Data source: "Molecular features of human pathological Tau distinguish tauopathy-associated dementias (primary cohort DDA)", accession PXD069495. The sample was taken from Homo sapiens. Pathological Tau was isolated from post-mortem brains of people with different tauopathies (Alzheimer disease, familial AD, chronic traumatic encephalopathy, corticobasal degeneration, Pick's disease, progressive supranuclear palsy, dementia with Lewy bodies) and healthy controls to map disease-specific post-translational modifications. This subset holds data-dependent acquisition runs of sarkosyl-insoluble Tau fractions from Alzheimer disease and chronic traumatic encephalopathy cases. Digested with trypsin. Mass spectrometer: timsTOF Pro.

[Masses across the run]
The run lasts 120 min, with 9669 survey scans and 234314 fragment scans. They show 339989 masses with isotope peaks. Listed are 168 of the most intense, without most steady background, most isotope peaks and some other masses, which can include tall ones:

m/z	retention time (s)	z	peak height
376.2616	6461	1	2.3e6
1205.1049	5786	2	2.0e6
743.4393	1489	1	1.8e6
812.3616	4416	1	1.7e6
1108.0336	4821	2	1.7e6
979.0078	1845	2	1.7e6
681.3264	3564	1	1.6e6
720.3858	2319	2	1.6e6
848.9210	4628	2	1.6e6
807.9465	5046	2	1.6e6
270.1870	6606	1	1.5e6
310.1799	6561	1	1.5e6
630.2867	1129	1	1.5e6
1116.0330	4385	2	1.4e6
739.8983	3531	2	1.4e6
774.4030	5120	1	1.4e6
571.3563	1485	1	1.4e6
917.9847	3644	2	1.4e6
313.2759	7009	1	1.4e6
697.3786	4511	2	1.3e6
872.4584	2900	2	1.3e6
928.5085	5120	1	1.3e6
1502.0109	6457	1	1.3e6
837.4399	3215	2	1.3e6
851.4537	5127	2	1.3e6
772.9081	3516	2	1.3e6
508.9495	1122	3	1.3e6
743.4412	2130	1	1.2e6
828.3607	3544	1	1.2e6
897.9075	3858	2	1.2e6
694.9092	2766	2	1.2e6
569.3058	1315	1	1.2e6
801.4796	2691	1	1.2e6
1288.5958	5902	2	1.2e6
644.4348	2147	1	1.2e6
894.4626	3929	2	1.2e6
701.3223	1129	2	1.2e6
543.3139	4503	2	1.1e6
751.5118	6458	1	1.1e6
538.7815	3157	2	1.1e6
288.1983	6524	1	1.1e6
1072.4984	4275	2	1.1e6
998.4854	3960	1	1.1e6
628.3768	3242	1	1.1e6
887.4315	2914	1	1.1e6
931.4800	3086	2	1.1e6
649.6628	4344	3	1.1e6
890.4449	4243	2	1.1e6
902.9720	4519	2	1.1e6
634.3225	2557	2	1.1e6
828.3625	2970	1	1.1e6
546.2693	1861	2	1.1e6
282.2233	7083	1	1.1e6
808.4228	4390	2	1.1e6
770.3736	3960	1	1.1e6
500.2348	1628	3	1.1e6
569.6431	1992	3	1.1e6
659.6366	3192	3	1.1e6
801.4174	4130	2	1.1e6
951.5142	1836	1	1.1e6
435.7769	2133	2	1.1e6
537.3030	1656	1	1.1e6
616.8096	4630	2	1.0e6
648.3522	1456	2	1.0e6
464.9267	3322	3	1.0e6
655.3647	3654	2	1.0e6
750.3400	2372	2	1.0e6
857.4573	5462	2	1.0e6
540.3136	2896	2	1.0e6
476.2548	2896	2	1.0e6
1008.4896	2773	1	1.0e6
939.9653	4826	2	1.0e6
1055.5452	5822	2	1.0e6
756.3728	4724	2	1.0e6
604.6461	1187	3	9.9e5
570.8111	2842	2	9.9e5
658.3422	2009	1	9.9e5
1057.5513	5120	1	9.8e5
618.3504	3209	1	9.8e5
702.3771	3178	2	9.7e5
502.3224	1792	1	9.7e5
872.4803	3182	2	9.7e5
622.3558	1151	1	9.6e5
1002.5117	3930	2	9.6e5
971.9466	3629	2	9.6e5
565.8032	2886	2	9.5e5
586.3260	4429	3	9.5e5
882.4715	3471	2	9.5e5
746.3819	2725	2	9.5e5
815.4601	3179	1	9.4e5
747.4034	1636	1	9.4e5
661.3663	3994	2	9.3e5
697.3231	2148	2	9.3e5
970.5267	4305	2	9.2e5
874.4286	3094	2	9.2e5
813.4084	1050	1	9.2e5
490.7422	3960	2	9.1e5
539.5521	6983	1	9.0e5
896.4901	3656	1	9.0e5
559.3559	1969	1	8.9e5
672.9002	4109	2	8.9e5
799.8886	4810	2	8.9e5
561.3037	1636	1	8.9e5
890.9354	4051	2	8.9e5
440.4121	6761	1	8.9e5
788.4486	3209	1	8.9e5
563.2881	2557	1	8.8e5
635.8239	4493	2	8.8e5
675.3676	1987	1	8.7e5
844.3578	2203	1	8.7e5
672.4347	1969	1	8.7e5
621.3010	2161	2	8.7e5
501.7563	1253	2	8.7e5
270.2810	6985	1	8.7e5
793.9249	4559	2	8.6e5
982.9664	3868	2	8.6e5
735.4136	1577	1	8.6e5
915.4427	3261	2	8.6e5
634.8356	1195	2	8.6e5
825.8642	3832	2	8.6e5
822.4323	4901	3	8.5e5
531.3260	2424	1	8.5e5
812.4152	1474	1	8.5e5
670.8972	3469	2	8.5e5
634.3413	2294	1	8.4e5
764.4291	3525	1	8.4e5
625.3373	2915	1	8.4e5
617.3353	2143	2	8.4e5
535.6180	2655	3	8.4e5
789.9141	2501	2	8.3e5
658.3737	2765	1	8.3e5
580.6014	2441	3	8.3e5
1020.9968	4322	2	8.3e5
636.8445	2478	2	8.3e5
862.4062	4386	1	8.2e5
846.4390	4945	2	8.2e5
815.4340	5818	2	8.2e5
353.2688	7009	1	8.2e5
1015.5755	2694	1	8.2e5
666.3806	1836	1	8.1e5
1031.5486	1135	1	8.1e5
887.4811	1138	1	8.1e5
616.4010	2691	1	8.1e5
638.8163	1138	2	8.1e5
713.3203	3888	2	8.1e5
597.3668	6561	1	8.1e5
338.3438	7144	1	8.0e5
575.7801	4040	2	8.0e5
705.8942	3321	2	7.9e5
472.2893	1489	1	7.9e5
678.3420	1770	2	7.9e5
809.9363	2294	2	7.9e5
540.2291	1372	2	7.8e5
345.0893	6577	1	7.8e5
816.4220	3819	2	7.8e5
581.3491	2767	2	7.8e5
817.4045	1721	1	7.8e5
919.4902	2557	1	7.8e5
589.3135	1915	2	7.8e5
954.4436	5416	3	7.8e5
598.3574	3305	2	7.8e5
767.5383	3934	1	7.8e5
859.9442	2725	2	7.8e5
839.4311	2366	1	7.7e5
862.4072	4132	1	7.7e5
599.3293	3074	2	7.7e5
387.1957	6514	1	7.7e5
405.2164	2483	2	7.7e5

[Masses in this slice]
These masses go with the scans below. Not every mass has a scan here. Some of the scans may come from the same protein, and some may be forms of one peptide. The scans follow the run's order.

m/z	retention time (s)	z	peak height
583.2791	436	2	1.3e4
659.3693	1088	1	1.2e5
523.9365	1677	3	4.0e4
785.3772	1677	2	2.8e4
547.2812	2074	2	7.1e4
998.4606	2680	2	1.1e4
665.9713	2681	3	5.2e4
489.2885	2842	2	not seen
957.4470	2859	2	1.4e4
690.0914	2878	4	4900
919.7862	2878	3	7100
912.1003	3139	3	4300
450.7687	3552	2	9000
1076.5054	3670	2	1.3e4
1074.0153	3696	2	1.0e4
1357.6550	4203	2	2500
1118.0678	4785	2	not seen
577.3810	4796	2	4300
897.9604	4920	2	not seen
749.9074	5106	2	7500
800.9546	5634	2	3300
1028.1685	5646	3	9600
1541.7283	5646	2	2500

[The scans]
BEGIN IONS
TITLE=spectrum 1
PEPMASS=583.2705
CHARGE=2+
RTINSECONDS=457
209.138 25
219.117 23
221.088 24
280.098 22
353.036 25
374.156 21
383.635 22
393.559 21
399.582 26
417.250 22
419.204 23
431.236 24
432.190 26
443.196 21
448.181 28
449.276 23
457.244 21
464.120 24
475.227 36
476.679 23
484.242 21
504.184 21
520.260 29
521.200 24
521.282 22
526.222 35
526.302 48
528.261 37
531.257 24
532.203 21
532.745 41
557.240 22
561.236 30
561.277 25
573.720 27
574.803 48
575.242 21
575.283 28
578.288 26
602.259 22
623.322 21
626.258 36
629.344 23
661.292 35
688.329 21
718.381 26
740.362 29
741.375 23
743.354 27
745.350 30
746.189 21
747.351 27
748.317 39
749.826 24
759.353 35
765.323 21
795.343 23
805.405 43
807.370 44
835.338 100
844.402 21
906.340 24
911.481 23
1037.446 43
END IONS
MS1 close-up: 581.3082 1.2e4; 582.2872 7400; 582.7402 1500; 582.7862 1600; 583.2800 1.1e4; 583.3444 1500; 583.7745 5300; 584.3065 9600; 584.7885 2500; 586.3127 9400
Candidate sequences: not identified

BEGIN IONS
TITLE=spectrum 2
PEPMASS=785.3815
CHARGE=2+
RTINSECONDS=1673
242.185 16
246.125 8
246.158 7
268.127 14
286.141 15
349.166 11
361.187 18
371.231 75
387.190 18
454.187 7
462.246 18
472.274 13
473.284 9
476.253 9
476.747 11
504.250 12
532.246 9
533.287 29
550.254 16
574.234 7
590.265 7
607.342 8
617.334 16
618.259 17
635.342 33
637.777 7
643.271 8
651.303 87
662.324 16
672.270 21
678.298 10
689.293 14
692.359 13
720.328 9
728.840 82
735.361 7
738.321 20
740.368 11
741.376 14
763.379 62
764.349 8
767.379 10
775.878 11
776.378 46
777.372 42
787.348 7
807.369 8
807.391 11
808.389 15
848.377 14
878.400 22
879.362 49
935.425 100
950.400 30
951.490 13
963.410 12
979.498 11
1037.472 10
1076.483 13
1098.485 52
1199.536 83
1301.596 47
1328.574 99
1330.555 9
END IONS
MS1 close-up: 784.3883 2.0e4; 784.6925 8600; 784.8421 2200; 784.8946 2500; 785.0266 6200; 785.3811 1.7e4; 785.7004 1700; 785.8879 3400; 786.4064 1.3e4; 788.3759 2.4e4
Candidate sequences:
#1 IKETYGDTEAIC[+71.0371]R, 99%
From: Plasma membrane calcium-transporting ATPase 2 (ATP2B2, Q01814)
Fragment matches: 935.425: y8; 1328.574: y11; 1199.536: y10; 728.840: y12++; 371.231: b3; 763.379: y6; 1098.485: y9; 776.378: precursor-H2O++; 635.342: b5; 533.287: y4; 878.400: y7; 462.246: y3; 242.185: b2; 662.324: y5; 617.334: b5-H2O; 472.274: b4; 692.359: b6; 807.391: b7; 349.166: y2; 1037.472: b9; 720.328: y12-NH3++; 607.342: a5

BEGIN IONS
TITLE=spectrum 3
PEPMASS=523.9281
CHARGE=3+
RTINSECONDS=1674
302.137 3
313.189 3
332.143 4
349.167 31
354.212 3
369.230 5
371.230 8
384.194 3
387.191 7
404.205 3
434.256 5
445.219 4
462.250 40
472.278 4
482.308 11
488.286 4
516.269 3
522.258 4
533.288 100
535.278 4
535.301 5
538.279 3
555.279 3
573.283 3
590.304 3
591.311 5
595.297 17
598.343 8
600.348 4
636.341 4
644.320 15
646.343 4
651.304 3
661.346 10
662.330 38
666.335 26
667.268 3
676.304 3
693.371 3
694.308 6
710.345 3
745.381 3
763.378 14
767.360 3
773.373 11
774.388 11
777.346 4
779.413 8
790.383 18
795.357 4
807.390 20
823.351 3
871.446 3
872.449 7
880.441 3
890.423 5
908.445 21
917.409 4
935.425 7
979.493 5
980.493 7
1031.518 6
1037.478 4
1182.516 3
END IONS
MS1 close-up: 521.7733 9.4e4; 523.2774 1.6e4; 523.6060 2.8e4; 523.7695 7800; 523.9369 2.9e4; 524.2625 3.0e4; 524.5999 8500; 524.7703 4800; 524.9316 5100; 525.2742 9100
Same neutral mass as scan 2, in a different charge state and at about the same time. Recurring here: that scan's b7, b9, y2, y3, y4, y5, y6 and y8.
Candidate sequences:
#1 IKETYGDTEAIC[+71.0371]R, 99%
From: Plasma membrane calcium-transporting ATPase 2 (ATP2B2, Q01814)
Fragment matches: 533.288: y4; 462.250: y3; 662.330: y5; 349.167: y2; 908.445: b8; 807.390: b7; 644.320: y5-H2O; 763.378: y6; 371.230: b3; 935.425: y8; 890.423: b8-H2O; 332.143: y2-NH3; 917.409: y8-H2O; 445.219: y3-NH3; 472.278: b4; 522.258: int. KETY; 1037.478: b9; 1182.516: y10-NH3; 880.441: a8; 302.137: int. TEA

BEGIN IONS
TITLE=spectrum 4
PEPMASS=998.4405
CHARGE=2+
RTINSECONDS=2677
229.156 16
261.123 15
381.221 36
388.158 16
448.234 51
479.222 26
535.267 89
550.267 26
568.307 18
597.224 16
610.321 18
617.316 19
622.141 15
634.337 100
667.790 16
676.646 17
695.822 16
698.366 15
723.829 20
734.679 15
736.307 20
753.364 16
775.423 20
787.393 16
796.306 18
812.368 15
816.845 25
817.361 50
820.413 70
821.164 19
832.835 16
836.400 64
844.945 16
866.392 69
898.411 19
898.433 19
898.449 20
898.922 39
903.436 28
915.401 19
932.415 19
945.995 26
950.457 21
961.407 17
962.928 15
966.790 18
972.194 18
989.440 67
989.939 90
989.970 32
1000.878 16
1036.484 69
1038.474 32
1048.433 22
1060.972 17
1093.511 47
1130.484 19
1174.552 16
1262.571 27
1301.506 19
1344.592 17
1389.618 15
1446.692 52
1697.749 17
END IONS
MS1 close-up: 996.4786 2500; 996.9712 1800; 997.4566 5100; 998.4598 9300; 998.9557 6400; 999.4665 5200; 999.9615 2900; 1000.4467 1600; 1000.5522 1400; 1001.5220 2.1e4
Candidate sequences:
#1 YTVQDESHSEWVSC[+71.0371]VR, 99%
From: Small ribosomal subunit protein RACK1 (RACK1, P63244)
Fragment matches: 634.337: y5; 989.939: precursor-NH3++; 535.267: y4; 820.413: y6; 866.392: y14++; 1036.484: y8; 989.440: precursor-H2O++; 448.234: y3; 816.845: y13++; 736.307: b6; 617.316: y5-NH3; 932.415: y7-NH3; 1389.618: y11

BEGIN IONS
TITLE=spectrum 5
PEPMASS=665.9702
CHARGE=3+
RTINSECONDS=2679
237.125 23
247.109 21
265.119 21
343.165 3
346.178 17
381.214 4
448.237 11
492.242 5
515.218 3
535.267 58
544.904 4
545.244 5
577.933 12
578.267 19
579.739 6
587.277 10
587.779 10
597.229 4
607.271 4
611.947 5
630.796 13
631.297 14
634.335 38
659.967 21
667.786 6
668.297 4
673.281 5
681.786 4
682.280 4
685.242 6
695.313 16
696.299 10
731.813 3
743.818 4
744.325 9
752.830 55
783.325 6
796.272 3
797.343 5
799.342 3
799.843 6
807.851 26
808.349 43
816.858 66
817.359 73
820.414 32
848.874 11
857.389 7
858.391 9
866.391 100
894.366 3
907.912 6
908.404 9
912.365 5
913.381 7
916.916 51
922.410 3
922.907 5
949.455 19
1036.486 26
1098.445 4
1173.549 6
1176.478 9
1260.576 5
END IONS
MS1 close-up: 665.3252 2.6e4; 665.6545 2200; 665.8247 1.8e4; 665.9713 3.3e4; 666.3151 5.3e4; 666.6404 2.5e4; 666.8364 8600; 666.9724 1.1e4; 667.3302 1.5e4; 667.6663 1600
Same neutral mass as scan 4, in a different charge state and at about the same time. Shared peaks include that scan's y3, y4, y5, y6, y8, y13++ and y14++.
Candidate sequences:
#1 YTVQDESHSEWVSC[+71.0371]VR, 99%
From: Small ribosomal subunit protein RACK1 (RACK1, P63244)
Fragment matches: 866.391: y14++; 817.359: y13++ M+1; 816.858: y13++; 535.267: y4; 752.830: y12++; 916.916: y15++; 808.349: y13-NH3++; 634.335: y5; 820.414: y6; 1036.486: y8; 807.851: y13-H2O++; 237.125: a2; 265.119: b2; 247.109: b2-H2O; 659.967: precursor-H2O+++; 949.455: y7; 578.267: y9-H2O++; 346.178: b3-H2O; 695.313: y11++; 631.297: y10++ M+1; 630.796: y10++; 577.933: y14+++; 448.237: y3; 587.779: y9++ M+1; 587.277: y9++; 1176.478: b10; 908.404: y15-NH3++; 744.325: y12-NH3++; 857.389: y14-H2O++; 1173.549: y9; 579.739: b10-H2O++; 907.912: y15-H2O++; 492.242: b4; 545.244: y13+++ M+1; 1260.576: y10; 607.271: b5; 743.818: y12-H2O++; 544.904: y13+++; 681.786: b11++; 515.218: b9-H2O++

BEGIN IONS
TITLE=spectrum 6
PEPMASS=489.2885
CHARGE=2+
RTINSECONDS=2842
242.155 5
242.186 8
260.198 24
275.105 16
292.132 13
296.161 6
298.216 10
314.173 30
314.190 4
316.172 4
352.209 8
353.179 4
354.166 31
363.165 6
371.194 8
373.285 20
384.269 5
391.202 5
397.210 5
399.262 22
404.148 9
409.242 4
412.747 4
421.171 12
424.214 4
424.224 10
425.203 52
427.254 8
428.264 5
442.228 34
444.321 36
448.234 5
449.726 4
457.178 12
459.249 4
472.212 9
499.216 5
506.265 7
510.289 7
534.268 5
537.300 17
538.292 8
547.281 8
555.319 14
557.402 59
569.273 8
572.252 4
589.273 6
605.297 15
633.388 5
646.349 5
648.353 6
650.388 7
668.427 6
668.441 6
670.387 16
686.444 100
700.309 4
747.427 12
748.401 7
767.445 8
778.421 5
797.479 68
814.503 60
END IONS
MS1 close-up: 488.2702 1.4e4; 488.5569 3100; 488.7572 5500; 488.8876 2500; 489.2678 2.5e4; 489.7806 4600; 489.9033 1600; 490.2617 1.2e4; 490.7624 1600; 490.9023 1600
Candidate sequences:
#1 YQEIAILK, 99%
From: Calcium/calmodulin-dependent protein kinase kinase 2 (CAMKK2, Q96RR4) (or a close relative)
Fragment matches: 686.444: y6; 797.479: y7-NH3; 814.503: y7; 557.402: y5; 444.321: y4; 314.173: int. EIA; 260.198: y2; 373.285: y3; 275.105: b2-NH3; 605.297: b5; 292.132: b2; 421.171: b3; 298.216: int. IAI; 404.148: b3-NH3; 371.194: int. QEI; 427.254: int. EIAI; 242.186: y2-H2O; 506.265: a4; 296.161: int. EIA-H2O; 668.427: y6-H2O; 534.268: b4

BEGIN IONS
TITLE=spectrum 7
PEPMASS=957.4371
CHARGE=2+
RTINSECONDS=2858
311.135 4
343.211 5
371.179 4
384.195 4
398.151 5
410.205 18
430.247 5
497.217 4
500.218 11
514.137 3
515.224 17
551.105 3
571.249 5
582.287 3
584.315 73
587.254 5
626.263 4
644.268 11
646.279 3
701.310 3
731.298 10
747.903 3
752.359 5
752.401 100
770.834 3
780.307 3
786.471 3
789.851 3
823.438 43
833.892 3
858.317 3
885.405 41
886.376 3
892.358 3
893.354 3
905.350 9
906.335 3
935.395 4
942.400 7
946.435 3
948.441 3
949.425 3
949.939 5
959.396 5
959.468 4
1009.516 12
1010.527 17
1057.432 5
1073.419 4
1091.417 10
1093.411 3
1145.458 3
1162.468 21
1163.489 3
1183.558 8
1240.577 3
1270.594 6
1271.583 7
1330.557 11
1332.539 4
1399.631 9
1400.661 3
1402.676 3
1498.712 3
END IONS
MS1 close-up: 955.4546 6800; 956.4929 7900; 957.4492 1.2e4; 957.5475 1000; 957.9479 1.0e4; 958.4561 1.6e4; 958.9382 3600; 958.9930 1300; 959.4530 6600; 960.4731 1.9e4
Candidate sequences:
#1 GSPC[+71.0371]VESC[+71.0371]WAPAPGSPAR, 99%
From: Calcium/calmodulin-dependent protein kinase kinase 2 (CAMKK2, Q96RR4)
Fragment matches: 752.401: y8; 584.315: y6; 823.438: y9; 885.405: y16++; 1162.468: b10; 410.205: int. PAPGS; 515.224: b5; 1009.516: y10; 644.268: b6; 500.218: int. PC[+71.0371]VE; 1330.557: b12; 1091.417: b9; 731.298: b7; 905.350: b8; 1399.631: y13; 1183.558: y11; 1270.594: y12; 430.247: y4; 343.211: y3; 398.151: b4-H2O; 1073.419: b9-H2O; 497.217: b5-H2O; 626.263: b6-H2O; 1498.712: y14; 948.441: precursor-H2O++

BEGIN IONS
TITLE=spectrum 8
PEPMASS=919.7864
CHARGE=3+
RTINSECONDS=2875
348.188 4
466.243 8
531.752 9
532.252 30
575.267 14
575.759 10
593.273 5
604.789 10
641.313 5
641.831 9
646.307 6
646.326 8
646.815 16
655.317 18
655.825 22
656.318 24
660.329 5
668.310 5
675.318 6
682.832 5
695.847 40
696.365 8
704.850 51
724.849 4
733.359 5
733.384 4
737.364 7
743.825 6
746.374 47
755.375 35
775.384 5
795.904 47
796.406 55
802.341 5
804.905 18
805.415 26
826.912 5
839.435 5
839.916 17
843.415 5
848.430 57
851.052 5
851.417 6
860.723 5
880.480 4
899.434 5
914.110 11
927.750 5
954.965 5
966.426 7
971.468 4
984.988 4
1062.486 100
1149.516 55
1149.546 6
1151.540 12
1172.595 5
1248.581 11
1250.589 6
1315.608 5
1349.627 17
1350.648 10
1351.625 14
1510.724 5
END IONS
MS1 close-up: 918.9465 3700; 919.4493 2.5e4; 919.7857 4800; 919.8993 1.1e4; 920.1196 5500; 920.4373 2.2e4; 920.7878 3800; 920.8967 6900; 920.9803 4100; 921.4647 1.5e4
Candidate sequences:
#1 TNHIGHTGYLNTVTVSPDGSLC[+71.0371]ASGGK, 90%
From: Small ribosomal subunit protein RACK1 (RACK1, P63244)
Fragment matches: 1062.486: y11; 848.430: b16++; 796.406: b15-NH3++; 1149.516: y12; 704.850: b13++; 795.904: b15-H2O++; 746.374: b14-H2O++; 695.847: b13-H2O++; 755.375: b14++; 655.317: b12++; 804.905: b15++; 839.916: b16-NH3++; 1349.627: y14; 646.815: b12-NH3++; 575.267: y12++; 1248.581: y13; 914.110: precursor-NH3+++; 604.789: b11++; 531.752: y11++; 466.243: b4; 675.318: y14++; 646.307: b12-H2O++; 775.384: y16++; 839.435: b16-H2O++; 593.273: y6; 660.329: b6; 348.188: y4; 724.849: y15++

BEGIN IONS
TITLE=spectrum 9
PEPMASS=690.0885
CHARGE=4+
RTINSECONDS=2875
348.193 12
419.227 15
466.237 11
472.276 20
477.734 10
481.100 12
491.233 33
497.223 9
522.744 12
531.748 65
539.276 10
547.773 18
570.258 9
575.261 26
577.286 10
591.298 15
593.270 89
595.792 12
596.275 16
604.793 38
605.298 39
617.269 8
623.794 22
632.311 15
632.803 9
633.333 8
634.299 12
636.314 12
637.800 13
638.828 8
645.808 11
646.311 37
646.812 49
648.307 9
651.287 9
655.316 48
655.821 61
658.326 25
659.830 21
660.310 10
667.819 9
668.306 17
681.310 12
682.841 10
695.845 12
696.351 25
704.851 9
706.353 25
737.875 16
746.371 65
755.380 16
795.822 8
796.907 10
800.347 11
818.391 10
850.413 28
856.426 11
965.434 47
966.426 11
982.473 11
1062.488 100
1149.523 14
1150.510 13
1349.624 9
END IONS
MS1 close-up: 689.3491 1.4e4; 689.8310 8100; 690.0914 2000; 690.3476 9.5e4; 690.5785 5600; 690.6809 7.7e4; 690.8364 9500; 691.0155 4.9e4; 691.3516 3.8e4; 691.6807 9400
The same neutral mass as scan 8, at another charge and at about the same time. Shared peaks include that scan's b14++, y4, y6, y11, y11++, y12, y12++ and y14.
Candidate sequences:
#1 TNHIGHTGYLNTVTVSPDGSLC[+71.0371]ASGGK, 99%
From: Small ribosomal subunit protein RACK1 (RACK1, P63244)
Fragment matches: 1062.488: y11; 593.270: y6; 531.748: y11++; 746.371: b14-H2O++; 655.821: b12++ M+1; 646.812: b12-NH3++; 655.316: b12++; 965.434: y10; 605.298: b11++ M+1; 604.793: b11++; 646.311: b12-H2O++; 491.233: b9++; 850.413: y9; 575.261: y12++; 706.353: y7; 696.351: b13-NH3++; 547.773: b10++; 596.275: b11-NH3++; 755.380: b14++; 419.227: y5; 1149.523: y12; 522.744: y11-H2O++; 348.193: y4; 636.314: y25++++; 695.845: b13-H2O++; 595.792: b11-H2O++; 466.237: b4; 660.310: b6; 818.391: b8; 704.851: b13++; 1349.624: y14

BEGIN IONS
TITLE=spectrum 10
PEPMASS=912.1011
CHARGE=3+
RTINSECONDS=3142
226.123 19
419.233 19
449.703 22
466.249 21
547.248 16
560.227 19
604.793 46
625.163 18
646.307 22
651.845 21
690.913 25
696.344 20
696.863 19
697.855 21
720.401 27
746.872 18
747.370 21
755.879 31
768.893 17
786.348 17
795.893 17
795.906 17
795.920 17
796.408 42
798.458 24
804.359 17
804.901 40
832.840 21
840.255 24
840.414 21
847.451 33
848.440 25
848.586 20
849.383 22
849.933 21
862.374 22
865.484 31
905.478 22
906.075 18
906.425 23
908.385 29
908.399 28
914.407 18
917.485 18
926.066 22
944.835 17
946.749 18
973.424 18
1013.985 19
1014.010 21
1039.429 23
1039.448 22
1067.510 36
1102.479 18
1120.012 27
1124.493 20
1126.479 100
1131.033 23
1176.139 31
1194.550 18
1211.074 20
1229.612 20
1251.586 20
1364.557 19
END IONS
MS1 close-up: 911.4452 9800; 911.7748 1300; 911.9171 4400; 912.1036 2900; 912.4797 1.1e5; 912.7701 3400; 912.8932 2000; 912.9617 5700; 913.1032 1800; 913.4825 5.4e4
Candidate sequences: no confident match

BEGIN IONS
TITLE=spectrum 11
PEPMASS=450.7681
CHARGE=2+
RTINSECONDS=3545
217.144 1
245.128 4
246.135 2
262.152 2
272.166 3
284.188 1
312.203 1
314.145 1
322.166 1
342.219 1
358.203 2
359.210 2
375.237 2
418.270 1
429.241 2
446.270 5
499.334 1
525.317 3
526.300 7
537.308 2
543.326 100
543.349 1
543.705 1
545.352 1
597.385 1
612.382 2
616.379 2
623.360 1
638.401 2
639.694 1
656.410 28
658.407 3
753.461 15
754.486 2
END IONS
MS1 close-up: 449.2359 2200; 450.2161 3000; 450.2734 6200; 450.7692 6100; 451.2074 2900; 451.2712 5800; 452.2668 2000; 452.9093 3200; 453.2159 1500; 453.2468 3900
Candidate sequences:
#1 FPIKGNPK, 75%
From: Activating signal cointegrator 1 (TRIP4, Q15650), if the peptide is right
Fragment matches: 543.326: b5; 656.410: y6; 753.461: y7; 526.300: b5-NH3; 245.128: b2; 272.166: b5++; 525.317: b5-H2O; 358.203: y3

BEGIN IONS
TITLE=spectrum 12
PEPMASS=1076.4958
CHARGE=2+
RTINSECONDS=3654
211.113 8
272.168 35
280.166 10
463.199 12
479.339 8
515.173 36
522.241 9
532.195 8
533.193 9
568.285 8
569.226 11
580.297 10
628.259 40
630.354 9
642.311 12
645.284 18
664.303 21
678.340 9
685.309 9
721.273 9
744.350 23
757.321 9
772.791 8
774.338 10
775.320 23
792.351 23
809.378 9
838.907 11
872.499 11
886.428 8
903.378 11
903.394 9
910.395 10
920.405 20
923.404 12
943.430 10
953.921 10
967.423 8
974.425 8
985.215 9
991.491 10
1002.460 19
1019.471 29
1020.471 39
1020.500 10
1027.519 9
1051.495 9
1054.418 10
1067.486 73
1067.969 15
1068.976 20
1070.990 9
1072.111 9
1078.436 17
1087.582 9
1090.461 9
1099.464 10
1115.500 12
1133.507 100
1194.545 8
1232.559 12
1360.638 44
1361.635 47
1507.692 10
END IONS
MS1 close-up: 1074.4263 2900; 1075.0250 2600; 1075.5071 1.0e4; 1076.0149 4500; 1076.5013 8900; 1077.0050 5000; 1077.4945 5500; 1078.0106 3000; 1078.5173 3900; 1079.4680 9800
Candidate sequences: unassigned

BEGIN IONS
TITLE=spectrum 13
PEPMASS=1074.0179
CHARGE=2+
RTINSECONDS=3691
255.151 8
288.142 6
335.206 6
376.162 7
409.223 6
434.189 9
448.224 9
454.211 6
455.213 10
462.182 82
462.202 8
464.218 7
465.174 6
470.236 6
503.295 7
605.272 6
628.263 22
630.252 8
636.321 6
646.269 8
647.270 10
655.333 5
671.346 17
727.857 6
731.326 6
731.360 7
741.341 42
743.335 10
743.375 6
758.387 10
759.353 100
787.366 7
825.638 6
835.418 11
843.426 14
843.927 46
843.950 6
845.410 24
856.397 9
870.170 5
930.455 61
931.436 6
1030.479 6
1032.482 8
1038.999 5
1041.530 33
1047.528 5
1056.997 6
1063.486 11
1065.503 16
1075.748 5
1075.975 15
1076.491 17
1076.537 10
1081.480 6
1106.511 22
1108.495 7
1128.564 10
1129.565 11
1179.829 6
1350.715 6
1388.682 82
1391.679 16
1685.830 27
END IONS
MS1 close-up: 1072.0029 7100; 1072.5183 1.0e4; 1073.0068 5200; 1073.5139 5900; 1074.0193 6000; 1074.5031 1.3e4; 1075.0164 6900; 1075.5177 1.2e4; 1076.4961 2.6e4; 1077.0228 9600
Candidate sequences:
#1 C[+71.0371]IC[+71.0371]PSLPYSPVSSPQSSPR, 99%
From: Calcium/calmodulin-dependent protein kinase kinase 2 (CAMKK2, Q96RR4)
Fragment matches: 759.353: b6; 1388.682: y13; 462.182: b3; 930.455: y17++; 741.341: b6-H2O; 1041.530: y10; 1685.830: y16; 845.410: y8; 1106.511: b9; 628.263: b5-H2O; 671.346: y6; 1065.503: precursor-NH3++; 843.426: y16++; 1129.565: y11 M+1; 1128.564: y11; 758.387: y7; 434.189: a3; 856.397: b7; 646.269: b5; 731.360: a6; 288.142: b2

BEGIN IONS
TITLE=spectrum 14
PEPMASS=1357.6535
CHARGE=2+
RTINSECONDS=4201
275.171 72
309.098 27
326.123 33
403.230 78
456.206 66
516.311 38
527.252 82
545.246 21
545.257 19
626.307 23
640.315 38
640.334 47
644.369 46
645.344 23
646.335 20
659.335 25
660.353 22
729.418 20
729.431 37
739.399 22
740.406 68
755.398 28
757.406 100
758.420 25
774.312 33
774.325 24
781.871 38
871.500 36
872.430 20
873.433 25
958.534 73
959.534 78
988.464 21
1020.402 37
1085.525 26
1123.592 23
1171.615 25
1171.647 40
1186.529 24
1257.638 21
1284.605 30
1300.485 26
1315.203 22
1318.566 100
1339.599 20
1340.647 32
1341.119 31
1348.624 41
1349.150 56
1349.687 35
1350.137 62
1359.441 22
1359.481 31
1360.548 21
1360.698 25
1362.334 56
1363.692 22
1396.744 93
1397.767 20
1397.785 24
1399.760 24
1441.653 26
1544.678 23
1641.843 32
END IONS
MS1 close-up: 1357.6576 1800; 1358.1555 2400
Candidate sequences:
#1 SN[+0.9840]GTIALVDDSEDPGANVSNIQLQQK, 85%
From: Coiled-coil domain-containing protein 91 (CCDC91, Q7Z6B0)
Fragment matches: 757.406: b8; 1318.566: b13; 1396.744: y13; 527.252: b6-H2O; 403.230: y3; 959.534: y8 M+1; 958.534: y8; 275.171: y2; 456.206: b5-H2O; 1349.150: precursor-NH3++; 640.334: b7-H2O; 644.369: y5; 1171.647: y10; 516.311: y4; 871.500: y7; 1085.525: y20++; 1186.529: b12-NH3; 739.399: b8-H2O; 729.418: a8; 872.430: b9; 545.257: b6

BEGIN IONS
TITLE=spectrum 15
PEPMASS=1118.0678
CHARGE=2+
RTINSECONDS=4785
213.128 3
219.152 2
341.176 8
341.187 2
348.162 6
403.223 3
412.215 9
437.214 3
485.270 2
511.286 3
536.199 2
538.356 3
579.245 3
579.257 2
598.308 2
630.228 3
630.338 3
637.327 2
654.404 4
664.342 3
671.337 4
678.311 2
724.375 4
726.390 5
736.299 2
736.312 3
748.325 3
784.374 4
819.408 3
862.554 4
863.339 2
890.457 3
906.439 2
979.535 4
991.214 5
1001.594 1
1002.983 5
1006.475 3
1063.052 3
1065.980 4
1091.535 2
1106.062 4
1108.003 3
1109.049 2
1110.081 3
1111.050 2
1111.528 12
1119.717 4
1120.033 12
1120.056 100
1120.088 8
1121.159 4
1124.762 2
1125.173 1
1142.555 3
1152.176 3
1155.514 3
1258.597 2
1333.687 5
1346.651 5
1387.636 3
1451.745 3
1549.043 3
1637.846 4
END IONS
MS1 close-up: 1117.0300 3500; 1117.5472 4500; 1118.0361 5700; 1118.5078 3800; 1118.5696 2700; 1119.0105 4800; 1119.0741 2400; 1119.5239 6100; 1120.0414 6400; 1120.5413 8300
Candidate sequences:
#1 [+42.0106]-AVAGAVSGEPLVHWC[+71.0371]TQQLR, 90%
From: Activating signal cointegrator 1 (TRIP4, Q15650)
Fragment matches: 412.215: b5; 726.390: y11++; 1002.983: y18-H2O++; 784.374: b9; 1637.846: y13; 1451.745: y11; 511.286: b6; 819.408: y6; 1142.555: y8; 637.327: b8-H2O; 598.308: b7; 1109.049: precursor-H2O++; 341.187: b4

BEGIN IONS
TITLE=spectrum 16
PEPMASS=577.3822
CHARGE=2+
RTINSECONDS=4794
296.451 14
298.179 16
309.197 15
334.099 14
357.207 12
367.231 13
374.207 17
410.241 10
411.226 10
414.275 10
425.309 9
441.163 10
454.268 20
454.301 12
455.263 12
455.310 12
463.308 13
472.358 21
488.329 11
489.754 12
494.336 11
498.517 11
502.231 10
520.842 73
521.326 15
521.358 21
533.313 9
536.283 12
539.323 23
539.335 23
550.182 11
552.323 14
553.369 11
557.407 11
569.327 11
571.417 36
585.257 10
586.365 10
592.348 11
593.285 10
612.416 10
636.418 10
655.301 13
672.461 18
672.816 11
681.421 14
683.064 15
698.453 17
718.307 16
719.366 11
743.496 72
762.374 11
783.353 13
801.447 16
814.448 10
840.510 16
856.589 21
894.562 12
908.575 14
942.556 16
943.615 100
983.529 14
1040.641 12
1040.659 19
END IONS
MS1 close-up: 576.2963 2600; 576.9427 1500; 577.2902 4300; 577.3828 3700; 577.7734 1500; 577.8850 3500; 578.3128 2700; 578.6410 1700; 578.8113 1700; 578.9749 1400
Candidate sequences:
#1 IPSLATVILVK, 99%
From: Calcium/calmodulin-dependent protein kinase kinase 2 (CAMKK2, Q96RR4)
Fragment matches: 943.615: y9; 520.842: y10++; 743.496: y7; 571.417: y5; 472.358: y4; 856.589: y8; 1040.659: y10; 672.461: y6; 298.179: b3; 908.575: b9; 463.308: y9-H2O++; 569.327: int. PSLATV; 425.309: int. VILV

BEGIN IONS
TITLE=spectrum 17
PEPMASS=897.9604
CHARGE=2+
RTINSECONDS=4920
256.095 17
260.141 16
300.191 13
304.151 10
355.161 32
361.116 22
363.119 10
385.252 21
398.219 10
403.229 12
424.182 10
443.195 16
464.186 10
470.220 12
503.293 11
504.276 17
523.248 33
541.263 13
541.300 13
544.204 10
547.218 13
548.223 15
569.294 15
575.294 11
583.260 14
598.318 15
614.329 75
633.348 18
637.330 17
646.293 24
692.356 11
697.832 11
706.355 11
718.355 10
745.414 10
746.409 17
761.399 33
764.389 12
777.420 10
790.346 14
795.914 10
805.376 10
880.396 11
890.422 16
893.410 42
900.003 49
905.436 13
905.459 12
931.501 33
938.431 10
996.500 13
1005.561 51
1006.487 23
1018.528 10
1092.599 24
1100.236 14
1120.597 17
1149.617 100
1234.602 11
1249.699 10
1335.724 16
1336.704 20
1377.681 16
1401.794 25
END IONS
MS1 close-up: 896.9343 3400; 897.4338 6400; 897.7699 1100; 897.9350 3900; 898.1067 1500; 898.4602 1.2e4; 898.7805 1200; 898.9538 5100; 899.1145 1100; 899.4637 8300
Candidate sequences:
#1 GEC[+71.0371]VSVGSFINIEEIK, 90%
From: Signal-induced proliferation-associated 1-like protein 1 (SIPA1L1, O43166)
Fragment matches: 1149.617: y10; 614.329: y5-NH3; 1005.561: y8; 646.293: b6; 1092.599: y9; 361.116: b3; 1335.724: y12; 790.346: b8; 547.218: b5; 503.293: y8++; 745.414: y6; 795.914: y14-H2O++

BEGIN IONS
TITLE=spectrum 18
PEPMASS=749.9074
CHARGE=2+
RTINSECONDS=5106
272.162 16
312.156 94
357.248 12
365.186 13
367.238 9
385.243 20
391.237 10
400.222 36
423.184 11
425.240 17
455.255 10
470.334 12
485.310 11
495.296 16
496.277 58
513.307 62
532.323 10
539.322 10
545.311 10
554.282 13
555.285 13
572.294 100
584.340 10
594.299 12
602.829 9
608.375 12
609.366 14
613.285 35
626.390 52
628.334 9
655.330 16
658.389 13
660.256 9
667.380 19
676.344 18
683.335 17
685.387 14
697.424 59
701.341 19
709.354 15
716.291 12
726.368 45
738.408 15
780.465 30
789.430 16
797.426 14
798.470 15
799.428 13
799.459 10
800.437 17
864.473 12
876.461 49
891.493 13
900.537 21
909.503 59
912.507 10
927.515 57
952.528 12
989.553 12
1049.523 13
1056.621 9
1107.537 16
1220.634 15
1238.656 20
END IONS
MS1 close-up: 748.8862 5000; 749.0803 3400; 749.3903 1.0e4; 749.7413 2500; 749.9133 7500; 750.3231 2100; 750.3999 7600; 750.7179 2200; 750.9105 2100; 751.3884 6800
Candidate sequences:
#1 QLSALIATEPVDIE, 99%
From: Coiled-coil domain-containing protein 91 (CCDC91, Q7Z6B0)
Fragment matches: 572.294: y5; 312.156: b3-NH3; 513.307: b5; 909.503: b9-H2O; 697.424: b7; 496.277: b5-NH3; 927.515: b9; 626.390: b6; 400.222: b4; 780.465: b8-H2O; 385.243: int. LSAL; 1238.656: b12; 701.341: y6; 425.240: int. PVDI; 683.335: y6-H2O; 272.162: int. LSA; 495.296: b5-H2O; 798.470: b8; 1220.634: b12-H2O; 609.366: b6-NH3; 554.282: y5-H2O; 608.375: b6-H2O; 485.310: a5

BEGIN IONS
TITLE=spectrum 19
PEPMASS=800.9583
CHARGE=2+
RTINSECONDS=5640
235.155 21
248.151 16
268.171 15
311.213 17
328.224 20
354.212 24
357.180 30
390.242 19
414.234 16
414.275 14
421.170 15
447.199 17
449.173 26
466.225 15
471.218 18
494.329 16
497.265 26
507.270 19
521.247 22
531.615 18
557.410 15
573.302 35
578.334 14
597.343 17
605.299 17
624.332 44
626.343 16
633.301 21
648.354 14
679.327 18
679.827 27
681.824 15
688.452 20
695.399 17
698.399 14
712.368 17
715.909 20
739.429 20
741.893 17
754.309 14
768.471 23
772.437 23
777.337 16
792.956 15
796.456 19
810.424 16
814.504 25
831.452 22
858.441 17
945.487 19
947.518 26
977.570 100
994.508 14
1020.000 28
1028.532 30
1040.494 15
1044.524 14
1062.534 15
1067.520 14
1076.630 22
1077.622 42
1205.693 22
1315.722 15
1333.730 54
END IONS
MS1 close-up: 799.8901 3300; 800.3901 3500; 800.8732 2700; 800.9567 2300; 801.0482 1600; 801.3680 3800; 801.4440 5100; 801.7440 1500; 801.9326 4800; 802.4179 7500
Candidate sequences:
#1 GPIEQVYQEIAILK, 90%
From: Calcium/calmodulin-dependent protein kinase kinase 2 (CAMKK2, Q96RR4)
Fragment matches: 977.570: y8; 1333.730: y11; 624.332: b6; 814.504: y7; 772.437: y13++; 1076.630: y9; 421.170: int. YQE; 557.410: y5; 1315.722: y11-H2O; 268.171: b3

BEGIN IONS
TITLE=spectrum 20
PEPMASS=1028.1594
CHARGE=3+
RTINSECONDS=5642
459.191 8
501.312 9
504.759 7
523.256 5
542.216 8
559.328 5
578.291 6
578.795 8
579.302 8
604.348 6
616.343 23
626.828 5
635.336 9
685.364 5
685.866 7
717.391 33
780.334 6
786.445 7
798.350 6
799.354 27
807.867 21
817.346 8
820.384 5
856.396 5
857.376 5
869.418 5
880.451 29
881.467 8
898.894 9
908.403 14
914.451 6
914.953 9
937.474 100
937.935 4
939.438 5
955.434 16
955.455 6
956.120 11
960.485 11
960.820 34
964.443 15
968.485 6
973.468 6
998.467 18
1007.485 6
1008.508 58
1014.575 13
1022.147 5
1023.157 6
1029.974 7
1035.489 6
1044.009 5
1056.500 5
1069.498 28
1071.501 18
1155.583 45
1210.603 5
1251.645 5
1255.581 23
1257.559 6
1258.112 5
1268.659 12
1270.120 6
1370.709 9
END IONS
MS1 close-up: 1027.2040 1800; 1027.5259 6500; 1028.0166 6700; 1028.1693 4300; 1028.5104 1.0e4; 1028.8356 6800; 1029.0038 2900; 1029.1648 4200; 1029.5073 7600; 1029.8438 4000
Candidate sequences:
#1 AEPPQC[+71.0371]TSLAWSADGQTLFAGYTDNLVR, 99%
From: Small ribosomal subunit protein RACK1 (RACK1, P63244)
Fragment matches: 937.474: y8; 1008.508: y9; 1155.583: y10; 717.391: y6; 880.451: y7; 1069.498: b10; 616.343: y5; 1255.581: b11; 998.467: b9; 1268.659: y11; 914.953: y17++ M+1; 501.312: y4; 579.302: y10++ M+2; 578.795: y10++ M+1; 685.866: y12++ M+1; 504.759: y9++; 578.291: y10++; 1007.485: y18++; 914.451: y17++; 780.334: b7-H2O; 798.350: b7; 1022.147: precursor-H2O+++; 523.256: b5; 685.364: y12++; 1251.645: y11-NH3

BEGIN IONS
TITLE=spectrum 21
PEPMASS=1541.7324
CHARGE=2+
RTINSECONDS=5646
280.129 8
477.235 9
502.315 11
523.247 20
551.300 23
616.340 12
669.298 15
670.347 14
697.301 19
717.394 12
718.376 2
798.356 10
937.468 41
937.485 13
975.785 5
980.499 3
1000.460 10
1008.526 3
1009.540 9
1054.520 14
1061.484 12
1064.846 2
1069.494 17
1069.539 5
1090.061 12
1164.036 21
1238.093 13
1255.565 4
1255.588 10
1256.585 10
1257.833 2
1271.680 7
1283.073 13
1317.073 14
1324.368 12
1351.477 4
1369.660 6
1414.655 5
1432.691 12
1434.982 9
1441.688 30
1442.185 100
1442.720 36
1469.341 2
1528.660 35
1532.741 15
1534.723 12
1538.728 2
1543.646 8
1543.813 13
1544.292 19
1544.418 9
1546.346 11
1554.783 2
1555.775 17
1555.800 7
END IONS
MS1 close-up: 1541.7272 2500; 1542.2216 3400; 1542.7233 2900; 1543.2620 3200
Same neutral mass as scan 20, at another charge and at about the same time. The peaks in common include that scan's b5, b7, b10, b11, y5, y6, y8 and y9.
Candidate sequences:
#1 AEPPQC[+71.0371]TSLAWSADGQTLFAGYTDNLVR, 90%
From: Small ribosomal subunit protein RACK1 (RACK1, P63244)
Fragment matches: 1442.185: y26++ M+1; 937.468: y8; 1528.660: b14; 1441.688: y26++; 523.247: b5; 697.301: b6; 1069.494: b10; 669.298: a6; 1532.741: precursor-H2O++; 717.394: y6; 616.340: y5; 1432.691: y26-H2O++; 1256.585: b11 M+1; 798.356: b7; 1255.588: b11; 280.129: b3-H2O; 1008.526: y9; 1554.783: y14

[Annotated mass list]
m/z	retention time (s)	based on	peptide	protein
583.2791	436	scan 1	unassigned	-
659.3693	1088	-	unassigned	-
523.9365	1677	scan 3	IKETYGDTEAIC[+71.0371]R	ATP2B2
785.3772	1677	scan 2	IKETYGDTEAIC[+71.0371]R	ATP2B2
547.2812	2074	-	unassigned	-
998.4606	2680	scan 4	YTVQDESHSEWVSC[+71.0371]VR	RACK1
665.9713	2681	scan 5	YTVQDESHSEWVSC[+71.0371]VR	RACK1
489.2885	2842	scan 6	YQEIAILK	CAMKK2 (or a close relative)
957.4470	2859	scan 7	GSPC[+71.0371]VESC[+71.0371]WAPAPGSPAR	CAMKK2
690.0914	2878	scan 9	TNHIGHTGYLNTVTVSPDGSLC[+71.0371]ASGGK	RACK1
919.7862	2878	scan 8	TNHIGHTGYLNTVTVSPDGSLC[+71.0371]ASGGK	RACK1
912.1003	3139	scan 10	unassigned	-
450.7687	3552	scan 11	FPIKGNPK (uncertain)	TRIP4, if the peptide is right
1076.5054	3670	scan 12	unassigned	-
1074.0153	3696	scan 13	C[+71.0371]IC[+71.0371]PSLPYSPVSSPQSSPR	CAMKK2
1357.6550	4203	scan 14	SN[+0.9840]GTIALVDDSEDPGANVSNIQLQQK	CCDC91
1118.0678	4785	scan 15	[+42.0106]-AVAGAVSGEPLVHWC[+71.0371]TQQLR	TRIP4
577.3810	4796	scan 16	IPSLATVILVK	CAMKK2
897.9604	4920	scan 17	GEC[+71.0371]VSVGSFINIEEIK	SIPA1L1
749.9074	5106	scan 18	QLSALIATEPVDIE	CCDC91
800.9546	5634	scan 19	GPIEQVYQEIAILK	CAMKK2
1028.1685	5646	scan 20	AEPPQC[+71.0371]TSLAWSADGQTLFAGYTDNLVR	RACK1
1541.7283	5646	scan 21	AEPPQC[+71.0371]TSLAWSADGQTLFAGYTDNLVR	RACK1

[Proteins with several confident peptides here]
- Scans 4, 5, 8, 9, 20 and 21: 3 peptides of Small ribosomal subunit protein RACK1 (RACK1, P63244). These scans cover residues 140-155, 186-212 and 281-308 of its 317 residues.
- Scans 6, 7, 13, 16 and 19: 5 peptides of Calcium/calmodulin-dependent protein kinase kinase 2 (CAMKK2, Q96RR4). These scans cover residues 121-139, 228-241, 478-488 and 558-575 of its 588 residues. 1 of the peptides could also come from a close relative.
- Scans 14 and 18: 2 peptides of Coiled-coil domain-containing protein 91 (CCDC91, Q7Z6B0). These scans cover residues 112-137 and 428-441 of its 441 residues.